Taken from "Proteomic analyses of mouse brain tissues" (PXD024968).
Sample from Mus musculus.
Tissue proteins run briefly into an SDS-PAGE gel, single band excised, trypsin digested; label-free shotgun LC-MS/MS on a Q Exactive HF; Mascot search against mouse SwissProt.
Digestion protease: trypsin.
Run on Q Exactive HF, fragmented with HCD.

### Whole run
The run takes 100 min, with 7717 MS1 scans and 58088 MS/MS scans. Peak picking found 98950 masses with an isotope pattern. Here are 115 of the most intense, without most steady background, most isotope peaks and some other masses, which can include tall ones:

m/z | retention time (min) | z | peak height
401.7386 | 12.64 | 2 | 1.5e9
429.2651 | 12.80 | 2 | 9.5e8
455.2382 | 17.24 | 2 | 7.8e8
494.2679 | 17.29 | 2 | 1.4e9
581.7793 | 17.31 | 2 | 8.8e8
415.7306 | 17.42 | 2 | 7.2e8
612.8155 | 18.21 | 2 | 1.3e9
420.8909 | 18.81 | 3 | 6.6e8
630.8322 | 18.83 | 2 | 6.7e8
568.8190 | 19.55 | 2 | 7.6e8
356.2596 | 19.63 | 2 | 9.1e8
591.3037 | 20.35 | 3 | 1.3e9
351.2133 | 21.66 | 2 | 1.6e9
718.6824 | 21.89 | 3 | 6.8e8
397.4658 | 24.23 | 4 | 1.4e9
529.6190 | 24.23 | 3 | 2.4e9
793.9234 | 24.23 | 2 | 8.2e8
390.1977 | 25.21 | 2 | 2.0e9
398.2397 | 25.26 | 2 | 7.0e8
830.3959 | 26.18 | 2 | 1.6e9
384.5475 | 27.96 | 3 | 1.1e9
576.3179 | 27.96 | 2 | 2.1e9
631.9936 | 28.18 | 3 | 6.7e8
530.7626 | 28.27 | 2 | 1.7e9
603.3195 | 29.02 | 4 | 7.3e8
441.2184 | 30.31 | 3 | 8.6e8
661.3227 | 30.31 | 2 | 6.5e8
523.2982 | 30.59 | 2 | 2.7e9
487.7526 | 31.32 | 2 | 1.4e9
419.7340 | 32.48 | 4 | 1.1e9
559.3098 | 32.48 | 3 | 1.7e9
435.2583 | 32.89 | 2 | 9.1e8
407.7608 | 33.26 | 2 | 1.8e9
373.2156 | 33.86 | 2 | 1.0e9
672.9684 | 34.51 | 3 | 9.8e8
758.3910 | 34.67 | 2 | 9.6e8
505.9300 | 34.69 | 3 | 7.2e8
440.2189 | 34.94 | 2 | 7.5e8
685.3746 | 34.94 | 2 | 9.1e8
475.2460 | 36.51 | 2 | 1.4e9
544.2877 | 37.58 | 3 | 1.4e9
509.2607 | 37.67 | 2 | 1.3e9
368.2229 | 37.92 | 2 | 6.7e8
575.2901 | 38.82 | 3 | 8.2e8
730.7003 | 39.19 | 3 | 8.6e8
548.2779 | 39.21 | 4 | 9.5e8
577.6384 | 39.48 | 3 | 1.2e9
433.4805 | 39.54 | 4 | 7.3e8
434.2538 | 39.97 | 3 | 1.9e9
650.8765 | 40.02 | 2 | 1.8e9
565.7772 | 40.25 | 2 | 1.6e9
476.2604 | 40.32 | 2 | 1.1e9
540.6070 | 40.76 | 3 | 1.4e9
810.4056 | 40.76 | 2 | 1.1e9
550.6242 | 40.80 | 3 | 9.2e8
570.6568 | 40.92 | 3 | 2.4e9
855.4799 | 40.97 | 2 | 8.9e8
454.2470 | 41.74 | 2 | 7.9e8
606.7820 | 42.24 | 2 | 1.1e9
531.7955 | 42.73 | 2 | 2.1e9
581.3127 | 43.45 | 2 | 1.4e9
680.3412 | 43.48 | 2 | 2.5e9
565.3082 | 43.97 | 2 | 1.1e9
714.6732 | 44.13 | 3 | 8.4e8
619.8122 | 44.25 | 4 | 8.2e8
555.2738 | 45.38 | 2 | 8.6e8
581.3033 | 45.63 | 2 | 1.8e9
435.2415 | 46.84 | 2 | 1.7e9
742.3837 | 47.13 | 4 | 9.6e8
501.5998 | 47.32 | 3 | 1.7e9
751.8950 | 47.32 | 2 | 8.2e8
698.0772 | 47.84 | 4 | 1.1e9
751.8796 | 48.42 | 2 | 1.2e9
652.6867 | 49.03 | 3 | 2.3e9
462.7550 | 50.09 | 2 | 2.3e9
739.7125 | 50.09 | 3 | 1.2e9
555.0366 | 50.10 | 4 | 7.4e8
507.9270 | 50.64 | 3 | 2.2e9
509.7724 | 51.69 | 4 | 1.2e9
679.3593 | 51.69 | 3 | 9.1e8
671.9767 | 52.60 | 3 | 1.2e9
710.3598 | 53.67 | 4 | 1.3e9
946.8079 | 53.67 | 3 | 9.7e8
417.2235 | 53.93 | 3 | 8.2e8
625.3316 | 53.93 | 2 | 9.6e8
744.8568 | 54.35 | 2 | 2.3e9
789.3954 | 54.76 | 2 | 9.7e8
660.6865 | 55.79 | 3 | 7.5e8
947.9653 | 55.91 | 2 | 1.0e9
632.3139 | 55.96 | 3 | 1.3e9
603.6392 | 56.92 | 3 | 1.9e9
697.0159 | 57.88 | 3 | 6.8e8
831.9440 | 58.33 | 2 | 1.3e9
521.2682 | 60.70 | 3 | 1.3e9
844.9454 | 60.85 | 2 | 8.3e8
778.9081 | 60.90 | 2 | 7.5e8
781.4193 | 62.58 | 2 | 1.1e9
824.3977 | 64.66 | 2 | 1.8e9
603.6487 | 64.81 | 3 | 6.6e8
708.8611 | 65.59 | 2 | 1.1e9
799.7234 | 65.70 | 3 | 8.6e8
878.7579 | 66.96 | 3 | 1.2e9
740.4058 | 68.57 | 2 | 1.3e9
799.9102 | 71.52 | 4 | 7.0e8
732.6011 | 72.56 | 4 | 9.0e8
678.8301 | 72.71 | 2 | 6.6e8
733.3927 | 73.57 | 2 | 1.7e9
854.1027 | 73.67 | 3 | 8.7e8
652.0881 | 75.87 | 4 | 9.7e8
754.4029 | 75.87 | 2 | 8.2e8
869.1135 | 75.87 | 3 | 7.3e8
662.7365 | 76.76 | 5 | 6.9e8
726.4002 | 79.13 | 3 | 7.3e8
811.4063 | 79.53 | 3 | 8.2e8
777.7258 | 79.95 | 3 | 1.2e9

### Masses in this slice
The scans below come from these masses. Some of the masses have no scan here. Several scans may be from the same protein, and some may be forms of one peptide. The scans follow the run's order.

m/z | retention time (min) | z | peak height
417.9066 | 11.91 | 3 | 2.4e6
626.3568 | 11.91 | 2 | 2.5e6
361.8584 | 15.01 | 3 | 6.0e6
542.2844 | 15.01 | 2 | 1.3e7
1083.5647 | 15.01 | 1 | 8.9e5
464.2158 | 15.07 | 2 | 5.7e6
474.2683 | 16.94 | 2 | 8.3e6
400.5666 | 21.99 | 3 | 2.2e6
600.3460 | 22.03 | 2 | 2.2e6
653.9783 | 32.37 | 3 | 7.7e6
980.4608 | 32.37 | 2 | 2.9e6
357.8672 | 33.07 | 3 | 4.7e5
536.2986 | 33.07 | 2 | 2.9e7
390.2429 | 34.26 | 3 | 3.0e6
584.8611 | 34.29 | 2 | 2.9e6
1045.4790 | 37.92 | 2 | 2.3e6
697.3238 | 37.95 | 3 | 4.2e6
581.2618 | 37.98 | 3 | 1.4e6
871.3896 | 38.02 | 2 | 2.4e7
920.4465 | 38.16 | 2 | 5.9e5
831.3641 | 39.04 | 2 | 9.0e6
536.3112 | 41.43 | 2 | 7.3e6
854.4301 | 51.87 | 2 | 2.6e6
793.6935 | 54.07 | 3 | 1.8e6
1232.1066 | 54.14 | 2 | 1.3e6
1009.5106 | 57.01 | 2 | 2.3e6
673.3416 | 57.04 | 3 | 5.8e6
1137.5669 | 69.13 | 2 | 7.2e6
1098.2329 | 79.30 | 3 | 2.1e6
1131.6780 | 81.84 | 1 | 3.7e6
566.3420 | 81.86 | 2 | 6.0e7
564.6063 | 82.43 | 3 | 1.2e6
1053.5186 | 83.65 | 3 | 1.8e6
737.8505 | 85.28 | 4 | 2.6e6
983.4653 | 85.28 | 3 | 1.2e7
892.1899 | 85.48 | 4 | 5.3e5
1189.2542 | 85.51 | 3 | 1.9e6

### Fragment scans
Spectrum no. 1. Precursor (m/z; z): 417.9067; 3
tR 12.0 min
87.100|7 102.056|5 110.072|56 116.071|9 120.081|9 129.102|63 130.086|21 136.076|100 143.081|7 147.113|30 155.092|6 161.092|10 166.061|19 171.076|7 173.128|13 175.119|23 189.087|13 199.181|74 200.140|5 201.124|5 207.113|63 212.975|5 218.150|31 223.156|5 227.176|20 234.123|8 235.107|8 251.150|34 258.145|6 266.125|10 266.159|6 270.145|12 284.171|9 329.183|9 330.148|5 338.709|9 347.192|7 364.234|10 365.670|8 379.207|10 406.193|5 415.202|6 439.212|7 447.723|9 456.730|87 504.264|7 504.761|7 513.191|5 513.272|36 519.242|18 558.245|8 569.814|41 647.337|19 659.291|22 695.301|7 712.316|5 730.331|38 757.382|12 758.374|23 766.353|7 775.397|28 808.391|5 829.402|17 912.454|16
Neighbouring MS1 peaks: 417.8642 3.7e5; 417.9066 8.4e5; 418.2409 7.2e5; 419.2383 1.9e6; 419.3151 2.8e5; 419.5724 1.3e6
Ions assigned: 147.113: y1; 218.150: y2; 347.192: y3; 519.242: y5; 647.337: y6; 775.397: y7; 912.454: y8; 456.730: y8++; 513.272: y9++; 569.814: y10++; 227.176: b2; 129.102: y1-H2O; 130.086: y1-NH3; 200.140: y2-H2O; 201.124: y2-NH3; 329.183: y3-H2O; 757.382: y7-H2O; 758.374: y7-NH3; 447.723: y8-H2O++; 504.264: y9-H2O++; 504.761: y9-NH3++; 199.181: a2; 223.156: IH-CO internal; 251.150: IH internal; 266.125: HQ internal; 364.234: LIH internal; 379.207: IHQ internal; 102.056: imm E; 110.072: imm H
Hits:
1. ILIHQKGDEAK [0.99]
From: Titin (Ttn, A2ASS6)
Further peaks fit a co-eluting peptide: AYSTVATNC(cam)HK/3 at m/z 417.86, with 235.107: b2; 284.171: y2; 558.245: y4; 659.291: y5; 730.331: y6; 829.402: y7

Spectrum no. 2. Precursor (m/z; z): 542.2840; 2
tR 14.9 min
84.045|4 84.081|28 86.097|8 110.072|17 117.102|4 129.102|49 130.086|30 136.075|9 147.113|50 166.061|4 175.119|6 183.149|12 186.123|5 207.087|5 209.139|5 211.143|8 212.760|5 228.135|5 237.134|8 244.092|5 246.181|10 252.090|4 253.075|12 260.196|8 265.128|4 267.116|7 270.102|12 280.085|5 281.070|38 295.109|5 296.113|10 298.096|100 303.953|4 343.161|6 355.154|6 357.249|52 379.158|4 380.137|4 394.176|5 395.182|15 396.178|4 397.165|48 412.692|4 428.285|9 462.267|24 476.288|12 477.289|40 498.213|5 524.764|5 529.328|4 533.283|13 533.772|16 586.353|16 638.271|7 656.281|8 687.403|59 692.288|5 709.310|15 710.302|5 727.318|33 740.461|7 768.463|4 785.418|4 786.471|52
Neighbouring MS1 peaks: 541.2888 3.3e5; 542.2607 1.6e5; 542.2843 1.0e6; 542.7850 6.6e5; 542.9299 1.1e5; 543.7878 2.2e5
Ions assigned: 147.113: y1; 260.196: y2; 357.249: y3; 428.285: y4; 529.328: y5; 586.353: y6; 687.403: y7; 786.471: y8; 462.267: y9++; 298.096: b2; 397.165: b3; 498.213: b4; 656.281: b6; 727.318: b7; 412.692: b8++; 129.102: y1-H2O; 130.086: y1-NH3; 768.463: y8-H2O; 280.085: b2-H2O; 379.158: b3-H2O; 638.271: b6-H2O; 709.310: b7-H2O; 355.154: b7-H2O++; 270.102: a2; 533.283: prec-H2O++; 533.772: prec-NH3++; 183.149: PI-CO internal; 209.139: HV-CO internal; 211.143: PI internal; 237.134: HV internal; 84.081: imm K-NH3; 86.097: imm L/I; 110.072: imm H
Hits:
1. C(cam)HVTGTAPIK [0.99]
From: Titin (Ttn, A2ASS6)

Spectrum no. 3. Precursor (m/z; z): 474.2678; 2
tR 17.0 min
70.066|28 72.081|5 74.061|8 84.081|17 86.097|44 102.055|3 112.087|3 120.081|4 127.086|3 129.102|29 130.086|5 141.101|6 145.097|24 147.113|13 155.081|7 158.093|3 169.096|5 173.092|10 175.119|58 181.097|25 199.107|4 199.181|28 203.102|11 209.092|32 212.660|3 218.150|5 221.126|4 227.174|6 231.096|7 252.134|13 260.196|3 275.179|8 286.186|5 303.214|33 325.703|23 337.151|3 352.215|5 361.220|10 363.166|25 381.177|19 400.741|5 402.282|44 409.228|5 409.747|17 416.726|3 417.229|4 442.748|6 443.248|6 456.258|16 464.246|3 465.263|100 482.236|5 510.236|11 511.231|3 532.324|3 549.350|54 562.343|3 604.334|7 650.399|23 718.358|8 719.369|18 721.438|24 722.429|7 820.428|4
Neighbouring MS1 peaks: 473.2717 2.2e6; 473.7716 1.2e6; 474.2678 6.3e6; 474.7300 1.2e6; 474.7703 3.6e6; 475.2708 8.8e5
Ions assigned: 175.119: y1; 303.214: y2; 402.282: y3; 549.350: y4; 275.179: y4++; 650.399: y5; 325.703: y5++; 721.438: y6; 361.220: y6++; 409.747: y7++; 158.093: y1-NH3; 286.186: y2-NH3; 532.324: y4-NH3; 352.215: y6-H2O++; 400.741: y7-H2O++; 209.092: b2-H2O; 381.177: b4-H2O; 102.055: a1; 199.107: a2; 465.263: prec-H2O++; 141.101: PA-CO internal; 145.097: AT-CO internal; 155.081: AT-H2O internal; 169.096: PA internal; 173.092: AT internal; 70.066: imm P; 72.081: imm V; 74.061: imm T; 84.081: imm K-NH3; 112.087: imm R-NH3; 120.081: imm F
Hits:
1. EPATFVKR [0.99]
From: Titin (Ttn, A2ASS6)

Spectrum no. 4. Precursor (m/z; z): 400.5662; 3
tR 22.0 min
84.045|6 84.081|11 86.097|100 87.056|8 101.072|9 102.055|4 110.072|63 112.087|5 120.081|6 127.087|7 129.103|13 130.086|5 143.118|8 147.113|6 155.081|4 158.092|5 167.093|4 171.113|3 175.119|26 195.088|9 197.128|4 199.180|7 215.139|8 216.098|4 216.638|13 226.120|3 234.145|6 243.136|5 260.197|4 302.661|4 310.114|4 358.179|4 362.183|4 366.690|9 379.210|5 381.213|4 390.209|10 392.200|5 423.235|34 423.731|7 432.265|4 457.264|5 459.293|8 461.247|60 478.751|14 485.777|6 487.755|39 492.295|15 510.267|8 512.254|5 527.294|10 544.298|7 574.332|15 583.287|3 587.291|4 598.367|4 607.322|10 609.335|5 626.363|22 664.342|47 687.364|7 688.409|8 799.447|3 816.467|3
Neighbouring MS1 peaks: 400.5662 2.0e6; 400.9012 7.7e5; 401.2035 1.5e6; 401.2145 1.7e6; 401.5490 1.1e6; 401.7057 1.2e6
Ions assigned: 175.119: y1; 390.209: y3; 461.247: y4; 574.332: y5; 527.294: b5; 626.363: b6; 158.092: y1-NH3; 226.120: b2-NH3; 510.267: b5-NH3; 609.335: b6-NH3; 598.367: a6; 84.045: imm Q-NH3; 84.081: imm K-NH3; 86.097: imm L/I; 87.056: imm N; 101.072: imm Q; 112.087: imm R-NH3
Hits:
1. KNGINVIASQR [0.99]
From: Titin (Ttn, A2ASS6)

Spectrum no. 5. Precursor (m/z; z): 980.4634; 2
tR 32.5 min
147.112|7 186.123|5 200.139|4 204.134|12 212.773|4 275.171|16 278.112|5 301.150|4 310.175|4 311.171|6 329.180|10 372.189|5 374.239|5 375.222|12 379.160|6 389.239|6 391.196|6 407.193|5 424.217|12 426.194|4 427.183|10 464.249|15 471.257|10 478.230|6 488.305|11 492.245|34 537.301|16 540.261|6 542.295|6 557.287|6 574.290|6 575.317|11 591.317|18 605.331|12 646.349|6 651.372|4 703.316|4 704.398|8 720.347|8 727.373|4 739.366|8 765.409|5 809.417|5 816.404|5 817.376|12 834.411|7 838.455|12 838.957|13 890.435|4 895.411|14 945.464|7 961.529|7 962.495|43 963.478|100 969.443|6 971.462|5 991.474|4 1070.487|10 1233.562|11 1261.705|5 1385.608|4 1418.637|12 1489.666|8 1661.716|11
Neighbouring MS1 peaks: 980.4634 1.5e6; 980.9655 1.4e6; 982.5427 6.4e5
Ions assigned: 147.112: y1; 204.134: y2; 275.171: y3; 374.239: y4; 575.317: y6; 646.349: y7; 809.417: y8; 969.443: y9; 1070.487: y10; 1233.562: y11; 1418.637: y13; 1489.666: y14; 1661.716: y16; 895.411: y17++; 471.257: b5; 542.295: b6; 727.373: b8; 890.435: b9; 991.474: b10; 1385.608: b13; 186.123: y2-H2O; 971.462: prec-H2O++; 301.150: KGD internal; 372.189: AKGD internal
Hits:
1. VAKGDAGQYTC(cam)YASNVAGK [0.99]
From: Titin (Ttn, A2ASS6)

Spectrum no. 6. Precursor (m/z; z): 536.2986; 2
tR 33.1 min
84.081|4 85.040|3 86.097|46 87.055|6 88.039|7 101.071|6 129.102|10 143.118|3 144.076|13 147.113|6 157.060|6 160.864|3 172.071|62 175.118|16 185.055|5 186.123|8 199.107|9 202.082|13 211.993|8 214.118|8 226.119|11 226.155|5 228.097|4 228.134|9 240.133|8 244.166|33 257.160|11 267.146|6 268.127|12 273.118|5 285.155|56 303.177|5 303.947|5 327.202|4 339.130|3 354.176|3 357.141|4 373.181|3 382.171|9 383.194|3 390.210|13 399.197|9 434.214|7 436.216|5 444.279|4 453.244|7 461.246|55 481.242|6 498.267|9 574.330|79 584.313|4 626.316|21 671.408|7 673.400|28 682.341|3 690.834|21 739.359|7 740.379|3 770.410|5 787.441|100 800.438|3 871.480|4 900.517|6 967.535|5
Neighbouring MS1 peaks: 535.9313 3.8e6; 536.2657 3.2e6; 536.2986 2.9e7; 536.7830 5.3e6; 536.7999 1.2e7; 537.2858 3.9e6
Against scan 4, the neutral mass is about 128.09 Da lighter. Recurring here: scan 4's y1, y3, y4 and y5. Moved by the same mass: scan 4's b5 to 399.197 (b4 here), b6 to 498.267 (b5 here).
Ions assigned: 175.118: y1; 303.177: y2; 390.210: y3; 461.246: y4; 574.330: y5; 673.400: y6; 787.441: y7; 900.517: y8; 172.071: b2; 285.155: b3; 399.197: b4; 498.267: b5; 373.181: y3-NH3; 770.410: y7-NH3; 267.146: b3-H2O; 268.127: b3-NH3; 382.171: b4-NH3; 481.242: b5-NH3; 87.055: a1; 144.076: a2; 257.160: a3; 186.123: NV-CO internal; 214.118: NV internal; 228.134: IN internal; 327.202: INV internal; 86.097: imm L/I; 101.071: imm Q
Hits:
1. NGINVIASQR [0.99]
From: Titin (Ttn, A2ASS6)

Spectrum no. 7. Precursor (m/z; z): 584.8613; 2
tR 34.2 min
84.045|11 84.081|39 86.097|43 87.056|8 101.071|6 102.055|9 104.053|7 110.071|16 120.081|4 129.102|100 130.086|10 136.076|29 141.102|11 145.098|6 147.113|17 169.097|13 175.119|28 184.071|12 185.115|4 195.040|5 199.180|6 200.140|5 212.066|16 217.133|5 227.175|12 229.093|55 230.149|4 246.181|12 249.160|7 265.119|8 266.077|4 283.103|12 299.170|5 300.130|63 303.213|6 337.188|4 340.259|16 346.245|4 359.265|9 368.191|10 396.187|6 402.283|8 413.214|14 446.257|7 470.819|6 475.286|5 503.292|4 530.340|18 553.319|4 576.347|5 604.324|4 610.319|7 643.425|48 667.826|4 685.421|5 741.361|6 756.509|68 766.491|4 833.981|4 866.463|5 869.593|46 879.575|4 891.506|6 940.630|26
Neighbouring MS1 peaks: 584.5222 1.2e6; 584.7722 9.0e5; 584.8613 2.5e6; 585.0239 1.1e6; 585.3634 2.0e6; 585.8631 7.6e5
Ions assigned: 175.119: y1; 303.213: y2; 402.283: y3; 530.340: y4; 643.425: y5; 756.509: y6; 869.593: y7; 940.630: y8; 470.819: y8++; 229.093: b2; 300.130: b3; 413.214: b4; 212.066: b2-NH3; 283.103: b3-NH3; 396.187: b4-NH3; 87.056: a1; 576.347: prec-NH3++; 199.180: LL-CO internal; 227.175: LL internal; 299.170: NAL internal; 340.259: LLL internal; 84.045: imm Q-NH3; 84.081: imm K-NH3; 86.097: imm L/I; 101.071: imm Q
Hits:
1. NNALLLQVKR [0.99]
From: Titin (Ttn, A2ASS6)

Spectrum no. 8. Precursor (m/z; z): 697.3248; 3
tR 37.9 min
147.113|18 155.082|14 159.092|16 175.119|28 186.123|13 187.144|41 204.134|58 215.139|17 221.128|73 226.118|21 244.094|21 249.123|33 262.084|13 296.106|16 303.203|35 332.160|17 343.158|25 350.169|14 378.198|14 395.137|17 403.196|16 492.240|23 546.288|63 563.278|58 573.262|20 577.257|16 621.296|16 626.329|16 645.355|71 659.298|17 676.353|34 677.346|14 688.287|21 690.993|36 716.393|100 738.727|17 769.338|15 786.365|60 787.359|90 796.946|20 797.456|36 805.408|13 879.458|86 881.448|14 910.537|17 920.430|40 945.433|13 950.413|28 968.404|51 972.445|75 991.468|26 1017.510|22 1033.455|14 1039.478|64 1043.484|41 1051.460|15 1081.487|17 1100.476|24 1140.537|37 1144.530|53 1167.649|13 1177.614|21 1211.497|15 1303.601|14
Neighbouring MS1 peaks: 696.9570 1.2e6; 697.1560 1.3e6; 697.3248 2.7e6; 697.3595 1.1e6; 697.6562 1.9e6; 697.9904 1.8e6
Ions assigned: 147.113: y1; 204.134: y2; 303.203: y3; 546.288: y5; 645.355: y6; 716.393: y7; 879.458: y8; 1039.478: y9; 1140.537: y10; 1303.601: y11; 659.298: b7; 787.359: b8; 950.413: b9; 1051.460: b10; 1211.497: b11; 186.123: y2-H2O; 249.123: b5-H2O++; 769.338: b8-H2O; 1033.455: b10-H2O; 244.094: NE internal; 262.084: TC(cam) internal; 343.158: VNE internal; 395.137: C(cam)YA internal
Hits:
1. VDKGDSGQYTC(cam)YAVNEVGK [0.90]
From: Titin (Ttn, A2ASS6)

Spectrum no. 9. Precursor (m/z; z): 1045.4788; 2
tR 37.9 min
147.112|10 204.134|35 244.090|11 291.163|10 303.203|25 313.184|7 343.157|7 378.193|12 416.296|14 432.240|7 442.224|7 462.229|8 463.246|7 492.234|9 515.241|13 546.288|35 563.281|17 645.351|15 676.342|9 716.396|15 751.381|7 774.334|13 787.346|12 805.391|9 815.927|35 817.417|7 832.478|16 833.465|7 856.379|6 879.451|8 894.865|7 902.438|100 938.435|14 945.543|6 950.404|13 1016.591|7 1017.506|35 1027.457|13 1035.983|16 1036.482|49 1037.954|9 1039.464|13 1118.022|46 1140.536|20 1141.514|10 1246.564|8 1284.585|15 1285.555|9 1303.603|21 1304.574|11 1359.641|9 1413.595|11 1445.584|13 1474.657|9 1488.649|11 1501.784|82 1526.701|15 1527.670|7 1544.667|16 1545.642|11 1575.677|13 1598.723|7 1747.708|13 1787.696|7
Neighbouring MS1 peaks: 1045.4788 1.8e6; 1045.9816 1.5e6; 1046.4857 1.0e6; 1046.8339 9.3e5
The same neutral mass as scan 8, at another charge and at about the same time. Recurring here: that scan's y2, y3, y5, y6, y7, y8, y10 and y11.
Ions assigned: 147.112: y1; 204.134: y2; 303.203: y3; 432.240: y4; 546.288: y5; 645.351: y6; 716.396: y7; 879.451: y8; 1140.536: y10; 1303.603: y11; 938.435: y17++; 515.241: b5; 787.346: b8; 950.404: b9; 1445.584: b13; 1544.667: b14; 1527.670: b14-NH3; 1036.482: prec-H2O++; 343.157: VNE internal
Hits:
1. VDKGDSGQYTC(cam)YAVNEVGK [0.99]
From: Titin (Ttn, A2ASS6)

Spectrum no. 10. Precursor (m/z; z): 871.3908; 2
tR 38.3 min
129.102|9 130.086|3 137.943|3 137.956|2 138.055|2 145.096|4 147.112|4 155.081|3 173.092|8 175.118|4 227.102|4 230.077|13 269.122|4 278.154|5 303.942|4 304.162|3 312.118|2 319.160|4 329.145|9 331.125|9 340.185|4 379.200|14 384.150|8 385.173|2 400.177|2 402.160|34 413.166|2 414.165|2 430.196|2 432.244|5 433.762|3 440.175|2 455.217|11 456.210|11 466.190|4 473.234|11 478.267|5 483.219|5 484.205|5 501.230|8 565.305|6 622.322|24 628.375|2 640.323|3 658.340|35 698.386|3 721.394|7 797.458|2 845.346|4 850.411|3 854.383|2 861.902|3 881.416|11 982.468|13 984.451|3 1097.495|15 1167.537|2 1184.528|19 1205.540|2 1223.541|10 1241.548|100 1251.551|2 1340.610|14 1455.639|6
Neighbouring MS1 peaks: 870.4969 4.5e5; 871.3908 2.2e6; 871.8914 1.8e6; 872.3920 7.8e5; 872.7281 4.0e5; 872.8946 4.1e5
Ions assigned: 147.112: y1; 278.154: y2; 379.200: y3; 478.267: y4; 565.305: y5; 622.322: y6; 721.394: y7; 881.416: y8; 982.468: y9; 1097.495: y10; 1184.528: y11; 1241.548: y12; 1340.610: y13; 1455.639: y14; 173.092: b2; 402.160: b4; 501.230: b5; 129.102: y1-H2O; 130.086: y1-NH3; 1223.541: y12-H2O; 155.081: b2-H2O; 269.122: b3-H2O; 384.150: b4-H2O; 483.219: b5-H2O; 484.205: b5-NH3; 145.096: a2; 473.234: a5; 230.077: ND internal; 329.145: NDV internal; 331.125: TND internal; 430.196: TNDV internal
Hits:
1. ATNDVGSDTC(cam)VGSVTMK [0.99]
From: Titin (Ttn, A2ASS6)

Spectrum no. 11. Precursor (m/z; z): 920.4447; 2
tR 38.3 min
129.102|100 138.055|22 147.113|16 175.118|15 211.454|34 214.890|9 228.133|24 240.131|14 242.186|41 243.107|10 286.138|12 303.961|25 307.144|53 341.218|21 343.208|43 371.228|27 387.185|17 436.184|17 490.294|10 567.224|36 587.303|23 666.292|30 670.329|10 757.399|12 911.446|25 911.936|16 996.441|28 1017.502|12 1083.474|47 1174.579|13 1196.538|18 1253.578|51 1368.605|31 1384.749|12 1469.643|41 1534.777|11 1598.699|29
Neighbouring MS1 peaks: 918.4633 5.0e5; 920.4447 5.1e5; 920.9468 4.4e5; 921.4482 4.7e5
Ions assigned: 147.113: y1; 307.144: y2; 436.184: y3; 567.224: y4; 666.292: y5; 996.441: y9; 1083.474: y10; 1196.538: y11; 1253.578: y12; 1368.605: y13; 1469.643: y14; 1598.699: y15; 242.186: b2; 371.228: b3; 587.303: b5; 757.399: b7; 1174.579: b12; 129.102: y1-H2O; 911.446: prec-H2O++; 911.936: prec-NH3++; 286.138: N(deam)GL internal; 387.185: TN(deam)GL internal
Hits:
1. LKETN(deam)GLSGSSVVMEC(cam)K [0.99]
From: Titin (Ttn, A2ASS6)

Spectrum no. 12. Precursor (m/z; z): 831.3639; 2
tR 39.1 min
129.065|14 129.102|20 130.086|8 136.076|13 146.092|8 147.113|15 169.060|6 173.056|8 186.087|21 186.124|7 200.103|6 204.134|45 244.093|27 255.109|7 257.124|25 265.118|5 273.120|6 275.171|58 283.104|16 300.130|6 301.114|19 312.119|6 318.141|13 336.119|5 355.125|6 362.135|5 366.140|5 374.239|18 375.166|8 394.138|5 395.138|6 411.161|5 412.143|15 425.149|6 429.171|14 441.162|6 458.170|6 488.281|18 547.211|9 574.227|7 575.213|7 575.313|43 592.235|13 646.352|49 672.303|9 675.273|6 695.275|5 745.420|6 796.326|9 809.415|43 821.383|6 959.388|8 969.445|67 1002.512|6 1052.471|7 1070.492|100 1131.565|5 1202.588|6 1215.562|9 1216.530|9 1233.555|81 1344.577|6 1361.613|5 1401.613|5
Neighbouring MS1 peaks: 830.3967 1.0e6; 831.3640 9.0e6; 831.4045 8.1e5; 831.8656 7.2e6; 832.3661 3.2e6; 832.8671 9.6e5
Against scan 5, this peptide measures about 298.20 Da lighter. Recurring here: that scan's y3, y4, y6, y7, y8, y9, y10 and y11. Shifted by that mass: scan 5's b5 to 173.056 (b2 here), b6 to 244.093 (b3 here), b8 to 429.171 (b5 here), b9 to 592.235 (b6 here).
Ions assigned: 147.113: y1; 204.134: y2; 275.171: y3; 374.239: y4; 488.281: y5; 575.313: y6; 646.352: y7; 809.415: y8; 969.445: y9; 1070.492: y10; 1233.555: y11; 1361.613: y12; 173.056: b2; 244.093: b3; 301.114: b4; 429.171: b5; 592.235: b6; 129.102: y1-H2O; 130.086: y1-NH3; 186.124: y2-H2O; 1216.530: y11-NH3; 1344.577: y12-NH3; 672.303: y12-H2O++; 1401.613: y13-NH3; 283.104: b4-H2O; 411.161: b5-H2O; 412.143: b5-NH3; 574.227: b6-H2O; 575.213: b6-NH3; 675.273: b7-H2O; 273.120: a4; 129.065: AG internal; 186.087: GQ internal; 257.124: AGQ internal; 265.118: YT internal; 395.138: C(cam)YA internal; 425.149: YTC(cam) internal; 136.076: imm Y
Hits:
1. GDAGQYTC(cam)YASNVAGK [0.99]
From: Titin (Ttn, A2ASS6)

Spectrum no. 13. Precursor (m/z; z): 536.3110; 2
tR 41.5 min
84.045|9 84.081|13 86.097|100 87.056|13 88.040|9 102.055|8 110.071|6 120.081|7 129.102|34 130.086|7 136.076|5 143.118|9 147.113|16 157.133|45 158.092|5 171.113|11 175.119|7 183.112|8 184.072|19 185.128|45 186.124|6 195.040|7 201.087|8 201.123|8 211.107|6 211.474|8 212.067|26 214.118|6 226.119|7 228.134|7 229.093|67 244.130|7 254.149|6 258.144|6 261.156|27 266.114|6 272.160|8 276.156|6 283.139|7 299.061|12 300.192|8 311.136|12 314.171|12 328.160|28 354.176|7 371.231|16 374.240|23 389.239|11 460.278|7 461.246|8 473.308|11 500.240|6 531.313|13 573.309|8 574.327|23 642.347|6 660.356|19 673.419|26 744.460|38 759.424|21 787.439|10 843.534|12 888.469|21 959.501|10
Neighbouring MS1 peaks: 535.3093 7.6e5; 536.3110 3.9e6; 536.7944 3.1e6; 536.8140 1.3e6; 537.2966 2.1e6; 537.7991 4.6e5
Ions assigned: 147.113: y1; 261.156: y2; 374.240: y3; 473.308: y4; 673.419: y6; 744.460: y7; 843.534: y8; 229.093: b2; 328.160: b3; 129.102: y1-H2O; 130.086: y1-NH3; 244.130: y2-NH3; 212.067: b2-NH3; 311.136: b3-NH3; 87.056: a1; 143.118: VA-CO internal; 171.113: VA internal; 183.112: SL-H2O internal; 186.124: NV-CO internal; 201.123: SL internal; 214.118: NV internal; 228.134: IN internal; 254.149: ASL-H2O internal; 258.144: VAS internal; 272.160: ASL internal; 300.192: SLV internal; 371.231: VASL internal; 84.081: imm K-NH3; 86.097: imm L/I
Hits:
1. NNVASLVINK [0.99]
From: Titin (Ttn, A2ASS6)

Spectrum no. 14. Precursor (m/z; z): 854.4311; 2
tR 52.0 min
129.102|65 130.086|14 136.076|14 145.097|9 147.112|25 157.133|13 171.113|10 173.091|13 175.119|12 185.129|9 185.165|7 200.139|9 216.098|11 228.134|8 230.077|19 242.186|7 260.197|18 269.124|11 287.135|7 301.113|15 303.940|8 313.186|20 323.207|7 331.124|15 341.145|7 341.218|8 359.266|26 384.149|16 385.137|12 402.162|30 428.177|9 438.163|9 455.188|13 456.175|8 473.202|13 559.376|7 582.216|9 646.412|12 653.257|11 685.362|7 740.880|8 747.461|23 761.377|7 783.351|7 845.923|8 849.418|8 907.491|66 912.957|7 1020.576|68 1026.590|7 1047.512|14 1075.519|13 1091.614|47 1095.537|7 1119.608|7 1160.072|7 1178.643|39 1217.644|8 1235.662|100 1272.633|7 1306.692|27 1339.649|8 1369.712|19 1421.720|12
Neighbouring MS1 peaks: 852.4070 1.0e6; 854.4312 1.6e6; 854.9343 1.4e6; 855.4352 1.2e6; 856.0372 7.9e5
Ions assigned: 147.112: y1; 260.197: y2; 359.266: y3; 559.376: y5; 646.412: y6; 747.461: y7; 907.491: y8; 1020.576: y9; 1091.614: y10; 1178.643: y11; 1235.662: y12; 1306.692: y13; 1421.720: y14; 173.091: b2; 287.135: b3; 402.162: b4; 473.202: b5; 129.102: y1-H2O; 130.086: y1-NH3; 242.186: y2-H2O; 1217.644: y12-H2O; 269.124: b3-H2O; 384.149: b4-H2O; 385.137: b4-NH3; 455.188: b5-H2O; 456.175: b5-NH3; 783.351: b9-H2O; 145.097: a2; 845.923: prec-NH3++; 157.133: AL-CO internal; 185.129: AL internal; 216.098: TN internal; 230.077: ND internal; 301.113: NDA internal; 331.124: TND internal
Hits:
1. ATNDAGSALC(cam)TSSIVIK [0.99]
From: Titin (Ttn, A2ASS6)

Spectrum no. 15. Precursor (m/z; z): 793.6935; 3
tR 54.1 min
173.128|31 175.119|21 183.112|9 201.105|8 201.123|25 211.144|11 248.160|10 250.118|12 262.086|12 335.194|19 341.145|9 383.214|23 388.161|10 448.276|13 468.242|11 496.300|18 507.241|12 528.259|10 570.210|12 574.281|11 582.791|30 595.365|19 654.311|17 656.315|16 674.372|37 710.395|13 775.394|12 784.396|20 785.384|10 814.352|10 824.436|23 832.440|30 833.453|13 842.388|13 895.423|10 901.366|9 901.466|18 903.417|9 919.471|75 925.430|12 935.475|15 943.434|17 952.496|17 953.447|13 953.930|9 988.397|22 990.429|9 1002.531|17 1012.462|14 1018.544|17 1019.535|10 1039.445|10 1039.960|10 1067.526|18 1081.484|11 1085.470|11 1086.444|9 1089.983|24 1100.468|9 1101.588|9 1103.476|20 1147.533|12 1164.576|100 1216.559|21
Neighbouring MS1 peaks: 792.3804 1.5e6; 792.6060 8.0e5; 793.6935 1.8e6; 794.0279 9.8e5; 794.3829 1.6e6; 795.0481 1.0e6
Ions assigned: 248.160: y2; 335.194: y3; 448.276: y4; 674.372: y6; 832.440: y8; 919.471: y9; 1018.544: y10; 1039.445: y19++; 1089.983: y20++; 201.123: b2; 1100.468: b10; 901.466: y9-H2O; 1101.588: y11-H2O; 183.112: b2-H2O; 173.128: a2
Hits:
1. VTTGDTC(cam)TLEC(cam)TVSGTPELSTK plus a sodium ion in place of a proton (+21.982 Da), site not determined [0.90]
From: Titin (Ttn, A2ASS6)

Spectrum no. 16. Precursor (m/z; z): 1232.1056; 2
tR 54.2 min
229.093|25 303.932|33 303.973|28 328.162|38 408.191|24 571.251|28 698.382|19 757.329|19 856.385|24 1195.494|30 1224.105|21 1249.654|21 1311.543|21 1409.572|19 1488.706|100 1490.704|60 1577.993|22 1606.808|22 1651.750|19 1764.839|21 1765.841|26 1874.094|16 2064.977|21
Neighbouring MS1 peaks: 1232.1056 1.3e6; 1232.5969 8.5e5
Ions assigned: 408.191: y3; 571.251: y4; 757.329: y6; 856.385: y7; 1195.494: y10; 1409.572: y12; 1651.750: y14; 1764.839: y15; 229.093: b2; 328.162: b3; 698.382: b7; 1606.808: b15; 1765.841: y15 13C
Hits:
1. NNVASLVINKVDHSDVGEYTC(cam)K at M+1 [0.90]
From: Titin (Ttn, A2ASS6)

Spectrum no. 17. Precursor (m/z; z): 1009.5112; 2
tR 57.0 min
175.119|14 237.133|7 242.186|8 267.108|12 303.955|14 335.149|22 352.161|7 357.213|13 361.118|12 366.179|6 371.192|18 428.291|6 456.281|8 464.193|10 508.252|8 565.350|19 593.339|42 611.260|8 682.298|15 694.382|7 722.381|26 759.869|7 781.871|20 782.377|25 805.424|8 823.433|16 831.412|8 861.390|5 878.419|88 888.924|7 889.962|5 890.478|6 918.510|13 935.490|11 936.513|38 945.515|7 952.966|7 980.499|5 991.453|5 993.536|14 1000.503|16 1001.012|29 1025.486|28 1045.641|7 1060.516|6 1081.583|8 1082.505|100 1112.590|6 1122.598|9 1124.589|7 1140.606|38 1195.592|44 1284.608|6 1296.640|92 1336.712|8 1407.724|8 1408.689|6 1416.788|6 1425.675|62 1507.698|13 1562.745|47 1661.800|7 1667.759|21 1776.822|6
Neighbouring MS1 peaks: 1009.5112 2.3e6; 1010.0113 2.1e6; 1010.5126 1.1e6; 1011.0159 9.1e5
Ions assigned: 175.119: y1; 335.149: y2; 464.193: y3; 611.260: y4; 682.298: y5; 878.419: y7; 1025.486: y8; 1082.505: y9; 1195.592: y10; 1296.640: y11; 1425.675: y12; 1562.745: y13; 781.871: y13++; 1661.800: y14; 831.412: y14++; 1776.822: y15; 888.924: y15++; 952.966: y16++; 242.186: b2; 357.213: b3; 456.281: b4; 593.339: b5; 722.381: b6; 823.433: b7; 936.513: b8; 993.536: b9; 1140.606: b10; 1336.712: b12; 861.390: y7-NH3; 805.424: b7-H2O; 918.510: b8-H2O; 1122.598: b10-H2O; 694.382: a6; 1000.503: prec-H2O++; 237.133: VH internal; 267.108: HE internal; 352.161: DVH internal; 366.179: VHE internal; 782.377: y13++ 13C; 1001.012: prec-H2O++ 13C
Hits:
1. LKDVHETLGFPVAFEC(cam)R [0.99]
From: Titin (Ttn, A2ASS6)

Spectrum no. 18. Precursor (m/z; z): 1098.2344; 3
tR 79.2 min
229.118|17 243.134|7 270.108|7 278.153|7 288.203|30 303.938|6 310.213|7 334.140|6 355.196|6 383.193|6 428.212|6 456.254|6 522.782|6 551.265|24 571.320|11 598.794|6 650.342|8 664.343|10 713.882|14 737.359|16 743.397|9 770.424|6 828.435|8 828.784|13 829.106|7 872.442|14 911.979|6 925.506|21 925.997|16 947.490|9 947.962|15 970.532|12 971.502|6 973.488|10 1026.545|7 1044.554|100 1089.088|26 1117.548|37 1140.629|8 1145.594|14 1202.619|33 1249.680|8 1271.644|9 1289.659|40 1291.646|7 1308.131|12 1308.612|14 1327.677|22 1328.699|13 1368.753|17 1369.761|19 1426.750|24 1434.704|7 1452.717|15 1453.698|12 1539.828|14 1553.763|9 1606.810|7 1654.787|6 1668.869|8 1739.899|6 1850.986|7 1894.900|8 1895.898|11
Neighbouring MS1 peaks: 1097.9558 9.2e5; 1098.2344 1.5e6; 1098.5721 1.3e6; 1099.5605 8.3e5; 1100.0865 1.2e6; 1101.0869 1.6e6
Ions assigned: 278.153: y2; 551.265: y4; 650.342: y5; 737.359: y6; 947.490: y8; 1044.554: y9; 522.782: y9++; 1145.594: y10; 1202.619: y11; 1289.659: y12; 1452.717: y13; 1553.763: y14; 456.254: b4; 743.397: b7; 872.442: b8; 973.488: b9; 1117.548: b11; 1327.677: b13; 664.343: b13++; 1426.750: b14; 713.882: b14++; 1539.828: b15; 770.424: b15++; 1668.869: b16; 1739.899: b17; 1026.545: y9-H2O; 1271.644: y12-H2O; 1434.704: y13-H2O; 1606.810: y15-H2O; 428.212: b8-NH3++; 598.794: b12-H2O++; 911.979: b18-H2O++; 229.118: VE internal; 243.134: LE internal; 310.213: PIV internal; 355.196: GSPI internal
Hits:
1. RLADTSVETGSPIVLEATYSGTPPISVSWMK [0.99]
From: Titin (Ttn, A2ASS6)

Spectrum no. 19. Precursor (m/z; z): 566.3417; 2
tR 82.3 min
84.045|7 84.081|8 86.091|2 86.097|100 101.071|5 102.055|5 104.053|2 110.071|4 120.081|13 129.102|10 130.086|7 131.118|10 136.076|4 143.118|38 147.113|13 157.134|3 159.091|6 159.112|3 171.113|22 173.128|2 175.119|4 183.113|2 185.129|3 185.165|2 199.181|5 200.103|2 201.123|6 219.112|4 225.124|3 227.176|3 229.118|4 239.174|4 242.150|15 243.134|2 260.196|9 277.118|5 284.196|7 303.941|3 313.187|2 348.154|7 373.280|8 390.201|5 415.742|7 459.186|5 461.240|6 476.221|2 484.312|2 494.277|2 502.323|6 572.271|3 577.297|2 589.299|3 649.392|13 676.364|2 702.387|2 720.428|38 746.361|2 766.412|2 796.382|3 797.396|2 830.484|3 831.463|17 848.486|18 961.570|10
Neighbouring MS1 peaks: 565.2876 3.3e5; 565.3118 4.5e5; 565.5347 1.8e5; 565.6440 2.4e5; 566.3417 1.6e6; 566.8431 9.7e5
Ions assigned: 147.113: y1; 260.196: y2; 373.280: y3; 502.323: y4; 649.392: y5; 720.428: y6; 848.486: y7; 961.570: y8; 171.113: b2; 284.196: b3; 129.102: y1-H2O; 130.086: y1-NH3; 484.312: y4-H2O; 830.484: y7-H2O; 831.463: y7-NH3; 415.742: y7-H2O++; 143.118: a2; 199.181: LL-CO internal; 200.103: QA internal; 219.112: AF internal; 225.124: EL-H2O internal; 227.176: LL internal; 242.150: LQ internal; 243.134: EL internal; 277.118: FE internal; 313.187: LQA internal; 348.154: AFE internal; 390.201: FEL internal; 461.240: AFEL internal; 84.045: imm E-H2O; 84.081: imm K-NH3; 86.097: imm L/I; 101.071: imm Q; 102.055: imm E; 120.081: imm F
Hits:
1. GLLQAFELLK [0.99]
From: Titin (Ttn, A2ASS6)

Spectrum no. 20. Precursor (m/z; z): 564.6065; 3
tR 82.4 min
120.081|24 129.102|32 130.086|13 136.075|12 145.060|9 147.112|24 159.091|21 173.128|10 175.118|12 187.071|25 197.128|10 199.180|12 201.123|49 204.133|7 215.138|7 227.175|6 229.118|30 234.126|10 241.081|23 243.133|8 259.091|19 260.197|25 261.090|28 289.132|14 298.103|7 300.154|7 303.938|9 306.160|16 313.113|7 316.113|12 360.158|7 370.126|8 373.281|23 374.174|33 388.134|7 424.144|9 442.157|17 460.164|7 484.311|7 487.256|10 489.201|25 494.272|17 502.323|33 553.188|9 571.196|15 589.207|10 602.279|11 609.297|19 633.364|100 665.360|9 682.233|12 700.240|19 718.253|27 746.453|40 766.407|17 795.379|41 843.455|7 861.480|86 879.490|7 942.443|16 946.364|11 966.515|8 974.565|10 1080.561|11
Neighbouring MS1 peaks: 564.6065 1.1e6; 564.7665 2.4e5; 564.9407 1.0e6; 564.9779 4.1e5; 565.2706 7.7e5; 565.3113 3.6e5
Ions assigned: 147.112: y1; 260.197: y2; 373.281: y3; 502.323: y4; 633.364: y5; 746.453: y6; 861.480: y7; 974.565: y8; 145.060: b2; 460.164: b5; 589.207: b6; 718.253: b7; 946.364: b9; 129.102: y1-H2O; 130.086: y1-NH3; 484.311: y4-H2O; 843.455: y7-H2O; 313.113: b4-H2O; 442.157: b5-H2O; 571.196: b6-H2O; 700.240: b7-H2O; 187.071: GE internal; 199.180: LL-CO internal; 201.123: ID-CO internal; 215.138: EI-CO internal; 227.175: LL internal; 229.118: ID internal; 241.081: EE-H2O internal; 243.133: EI internal; 259.091: EE internal; 261.090: ME internal; 298.103: GEE-H2O internal; 316.113: GEE internal; 360.158: DIM internal; 370.126: EEE-H2O internal; 374.174: IME internal; 388.134: EEE internal; 487.256: IMEL internal; 489.201: DIME internal
Hits:
1. GSGEEEEIDIMELLK [0.99]
From: Titin (Ttn, A2ASS6)

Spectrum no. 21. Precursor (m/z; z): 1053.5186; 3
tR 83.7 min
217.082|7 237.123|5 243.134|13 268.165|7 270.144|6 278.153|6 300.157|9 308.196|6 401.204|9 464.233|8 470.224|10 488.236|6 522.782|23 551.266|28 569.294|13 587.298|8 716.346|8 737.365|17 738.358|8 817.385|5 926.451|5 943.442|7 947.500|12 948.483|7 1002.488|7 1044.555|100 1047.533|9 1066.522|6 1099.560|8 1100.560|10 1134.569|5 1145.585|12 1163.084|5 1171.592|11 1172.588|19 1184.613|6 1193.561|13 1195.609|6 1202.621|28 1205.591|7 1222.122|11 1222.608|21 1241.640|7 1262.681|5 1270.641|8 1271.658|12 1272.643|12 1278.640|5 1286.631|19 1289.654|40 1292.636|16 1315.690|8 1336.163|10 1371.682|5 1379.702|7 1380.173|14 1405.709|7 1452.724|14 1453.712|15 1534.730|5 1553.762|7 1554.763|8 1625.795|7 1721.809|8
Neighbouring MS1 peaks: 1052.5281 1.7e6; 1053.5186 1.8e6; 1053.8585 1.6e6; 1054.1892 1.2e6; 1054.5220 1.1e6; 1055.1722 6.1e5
Ions assigned: none
Hits: no reliable match

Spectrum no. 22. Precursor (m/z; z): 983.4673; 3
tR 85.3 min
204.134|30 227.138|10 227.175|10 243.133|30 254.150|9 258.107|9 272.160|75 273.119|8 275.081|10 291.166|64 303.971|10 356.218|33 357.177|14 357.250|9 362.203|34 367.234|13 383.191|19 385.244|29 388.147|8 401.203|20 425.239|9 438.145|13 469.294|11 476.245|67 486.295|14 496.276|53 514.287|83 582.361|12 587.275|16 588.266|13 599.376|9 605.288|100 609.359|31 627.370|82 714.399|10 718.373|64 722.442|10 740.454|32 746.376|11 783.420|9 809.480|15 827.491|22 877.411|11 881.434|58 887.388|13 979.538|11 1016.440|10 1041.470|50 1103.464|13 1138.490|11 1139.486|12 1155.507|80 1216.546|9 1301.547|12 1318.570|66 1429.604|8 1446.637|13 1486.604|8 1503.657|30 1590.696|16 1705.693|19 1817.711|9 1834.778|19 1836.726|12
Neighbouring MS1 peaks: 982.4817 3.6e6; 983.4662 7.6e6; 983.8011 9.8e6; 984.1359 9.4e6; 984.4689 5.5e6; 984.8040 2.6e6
Ions assigned: 204.134: y2; 291.166: y3; 362.203: y4; 476.245: y5; 605.288: y6; 718.373: y7; 881.434: y8; 1041.470: y9; 1155.507: y10; 1318.570: y11; 1446.637: y12; 1503.657: y13; 1590.696: y14; 1705.693: y15; 272.160: b3; 385.244: b4; 514.287: b5; 627.370: b6; 740.454: b7; 827.491: b8; 587.275: y6-H2O; 588.266: y6-NH3; 1138.490: y10-NH3; 1301.547: y11-NH3; 1429.604: y12-NH3; 1817.711: y16-NH3; 254.150: b3-H2O; 367.234: b4-H2O; 496.276: b5-H2O; 609.359: b6-H2O; 722.442: b7-H2O; 809.480: b8-H2O; 357.250: a4; 486.295: a5; 599.376: a6; 227.175: IL internal; 243.133: LE internal; 273.119: SGQ internal; 275.081: NC(cam) internal; 356.218: ILE internal; 357.177: IEN internal; 388.147: DSGQ internal; 438.145: YNC(cam) internal; 1139.486: y10-NH3 13C
Hits:
1. SAILEILSSTVEDSGQYNC(cam)YIENASGK [0.99]
From: Titin (Ttn, A2ASS6)

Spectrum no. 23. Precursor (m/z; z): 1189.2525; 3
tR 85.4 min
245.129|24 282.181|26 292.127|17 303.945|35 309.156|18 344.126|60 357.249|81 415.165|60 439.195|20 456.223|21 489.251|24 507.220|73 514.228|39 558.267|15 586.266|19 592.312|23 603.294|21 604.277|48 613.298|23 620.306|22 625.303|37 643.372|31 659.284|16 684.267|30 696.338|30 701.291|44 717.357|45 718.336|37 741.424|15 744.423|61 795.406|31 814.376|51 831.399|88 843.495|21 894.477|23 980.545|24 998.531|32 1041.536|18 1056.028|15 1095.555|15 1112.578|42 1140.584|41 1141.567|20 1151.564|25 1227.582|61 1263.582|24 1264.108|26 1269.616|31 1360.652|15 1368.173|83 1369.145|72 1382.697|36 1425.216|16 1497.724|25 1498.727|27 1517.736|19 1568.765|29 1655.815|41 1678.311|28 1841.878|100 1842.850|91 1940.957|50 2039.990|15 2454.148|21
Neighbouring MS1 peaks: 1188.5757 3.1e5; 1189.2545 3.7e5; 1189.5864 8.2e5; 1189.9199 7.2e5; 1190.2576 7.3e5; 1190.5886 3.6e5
Ions assigned: 357.249: y3; 643.372: y6; 744.423: y7; 843.495: y8; 980.545: y9; 1140.584: y10; 1269.616: y11; 1382.697: y12; 1497.724: y13; 1568.765: y14; 1655.815: y15; 1841.878: y17; 1940.957: y18; 2039.990: y19; 1056.028: y20++; 2454.148: y23; 1227.582: y23++; 1368.173: y26++; 309.156: b3; 456.223: b4; 603.294: b5; 831.399: b7; 1041.536: b9; 1112.578: b10; 292.127: b3-NH3; 439.195: b4-NH3; 586.266: b5-NH3; 701.291: b6-NH3; 814.376: b7-NH3; 1095.555: b10-NH3; 245.129: PF internal; 282.181: PLA internal; 344.126: PMD internal; 415.165: APMD internal; 489.251: PPFF internal; 507.220: PFFD internal; 514.228: PMDAV internal; 604.277: PPFFD internal; 613.298: PMDAVV internal; 620.306: PFFDI internal; 625.303: PLAPMD internal; 717.357: PPFFDI internal; 1498.727: y13 13C
Hits:
1. NPPFFDIPLAPMDAVVGESADLEC(cam)HVTGTQPIK [0.99]
From: Titin (Ttn, A2ASS6)

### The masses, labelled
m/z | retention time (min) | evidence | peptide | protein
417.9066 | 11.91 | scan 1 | ILIHQKGDEAK | Ttn
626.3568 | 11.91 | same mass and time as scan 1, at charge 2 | ILIHQKGDEAK | Ttn
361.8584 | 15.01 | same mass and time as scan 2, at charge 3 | C(cam)HVTGTAPIK | Ttn
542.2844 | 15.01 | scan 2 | C(cam)HVTGTAPIK | Ttn
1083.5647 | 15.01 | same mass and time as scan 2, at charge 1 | C(cam)HVTGTAPIK | Ttn
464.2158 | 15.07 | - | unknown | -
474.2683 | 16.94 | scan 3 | EPATFVKR | Ttn
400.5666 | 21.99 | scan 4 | KNGINVIASQR | Ttn
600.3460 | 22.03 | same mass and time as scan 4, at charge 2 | KNGINVIASQR | Ttn
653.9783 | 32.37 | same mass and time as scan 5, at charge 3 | VAKGDAGQYTC(cam)YASNVAGK | Ttn
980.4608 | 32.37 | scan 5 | VAKGDAGQYTC(cam)YASNVAGK | Ttn
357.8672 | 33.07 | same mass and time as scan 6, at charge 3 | NGINVIASQR | Ttn
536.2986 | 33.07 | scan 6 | NGINVIASQR | Ttn
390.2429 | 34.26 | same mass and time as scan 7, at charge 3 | NNALLLQVKR | Ttn
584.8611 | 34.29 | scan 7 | NNALLLQVKR | Ttn
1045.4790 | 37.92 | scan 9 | VDKGDSGQYTC(cam)YAVNEVGK | Ttn
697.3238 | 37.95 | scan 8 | VDKGDSGQYTC(cam)YAVNEVGK | Ttn
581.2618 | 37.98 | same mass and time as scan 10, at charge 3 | ATNDVGSDTC(cam)VGSVTMK | Ttn
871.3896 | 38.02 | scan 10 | ATNDVGSDTC(cam)VGSVTMK | Ttn
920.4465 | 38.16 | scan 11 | LKETN(deam)GLSGSSVVMEC(cam)K | Ttn
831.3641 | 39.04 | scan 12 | GDAGQYTC(cam)YASNVAGK | Ttn
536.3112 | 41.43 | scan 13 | NNVASLVINK | Ttn
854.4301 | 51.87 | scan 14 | ATNDAGSALC(cam)TSSIVIK | Ttn
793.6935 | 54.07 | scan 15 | VTTGDTC(cam)TLEC(cam)TVSGTPELSTK, carrying a sodium ion in place of a proton (+21.982 Da) at an undetermined site | Ttn
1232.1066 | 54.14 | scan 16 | NNVASLVINKVDHSDVGEYTC(cam)K at M+1 | Ttn
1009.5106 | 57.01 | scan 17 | LKDVHETLGFPVAFEC(cam)R | Ttn
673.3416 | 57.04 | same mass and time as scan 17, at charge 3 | LKDVHETLGFPVAFEC(cam)R | Ttn
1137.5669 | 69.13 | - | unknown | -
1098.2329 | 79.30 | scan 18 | RLADTSVETGSPIVLEATYSGTPPISVSWMK | Ttn
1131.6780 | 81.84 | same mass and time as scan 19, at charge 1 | GLLQAFELLK | Ttn
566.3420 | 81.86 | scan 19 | GLLQAFELLK | Ttn
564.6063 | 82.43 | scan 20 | GSGEEEEIDIMELLK | Ttn
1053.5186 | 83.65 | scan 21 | unknown | -
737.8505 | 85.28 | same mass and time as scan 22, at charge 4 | SAILEILSSTVEDSGQYNC(cam)YIENASGK | Ttn
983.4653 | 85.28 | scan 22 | SAILEILSSTVEDSGQYNC(cam)YIENASGK | Ttn
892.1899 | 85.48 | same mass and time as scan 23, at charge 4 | NPPFFDIPLAPMDAVVGESADLEC(cam)HVTGTQPIK | Ttn
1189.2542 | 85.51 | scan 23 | NPPFFDIPLAPMDAVVGESADLEC(cam)HVTGTQPIK | Ttn

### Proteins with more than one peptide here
- Scans 1, 2, 3, 4, 5, 6, 7, 8, 9, 10, 11, 12, 13, 14, 15, 16, 17, 18, 19, 20, 22 and 23: 21 peptides of Titin (Ttn, A2ASS6). These scans cover residues 7813-7850, 7960-7981, 8010-8026, 8121-8130, 8162-8180, 8361-8377, 8485-8506, 8576-8592, 8791-8801, 8810-8836, 9039-9071, 9103-9121, 9190-9199, 9212-9228, 9389-9399, 9458-9472 and 9493-9502 of its 35213 residues.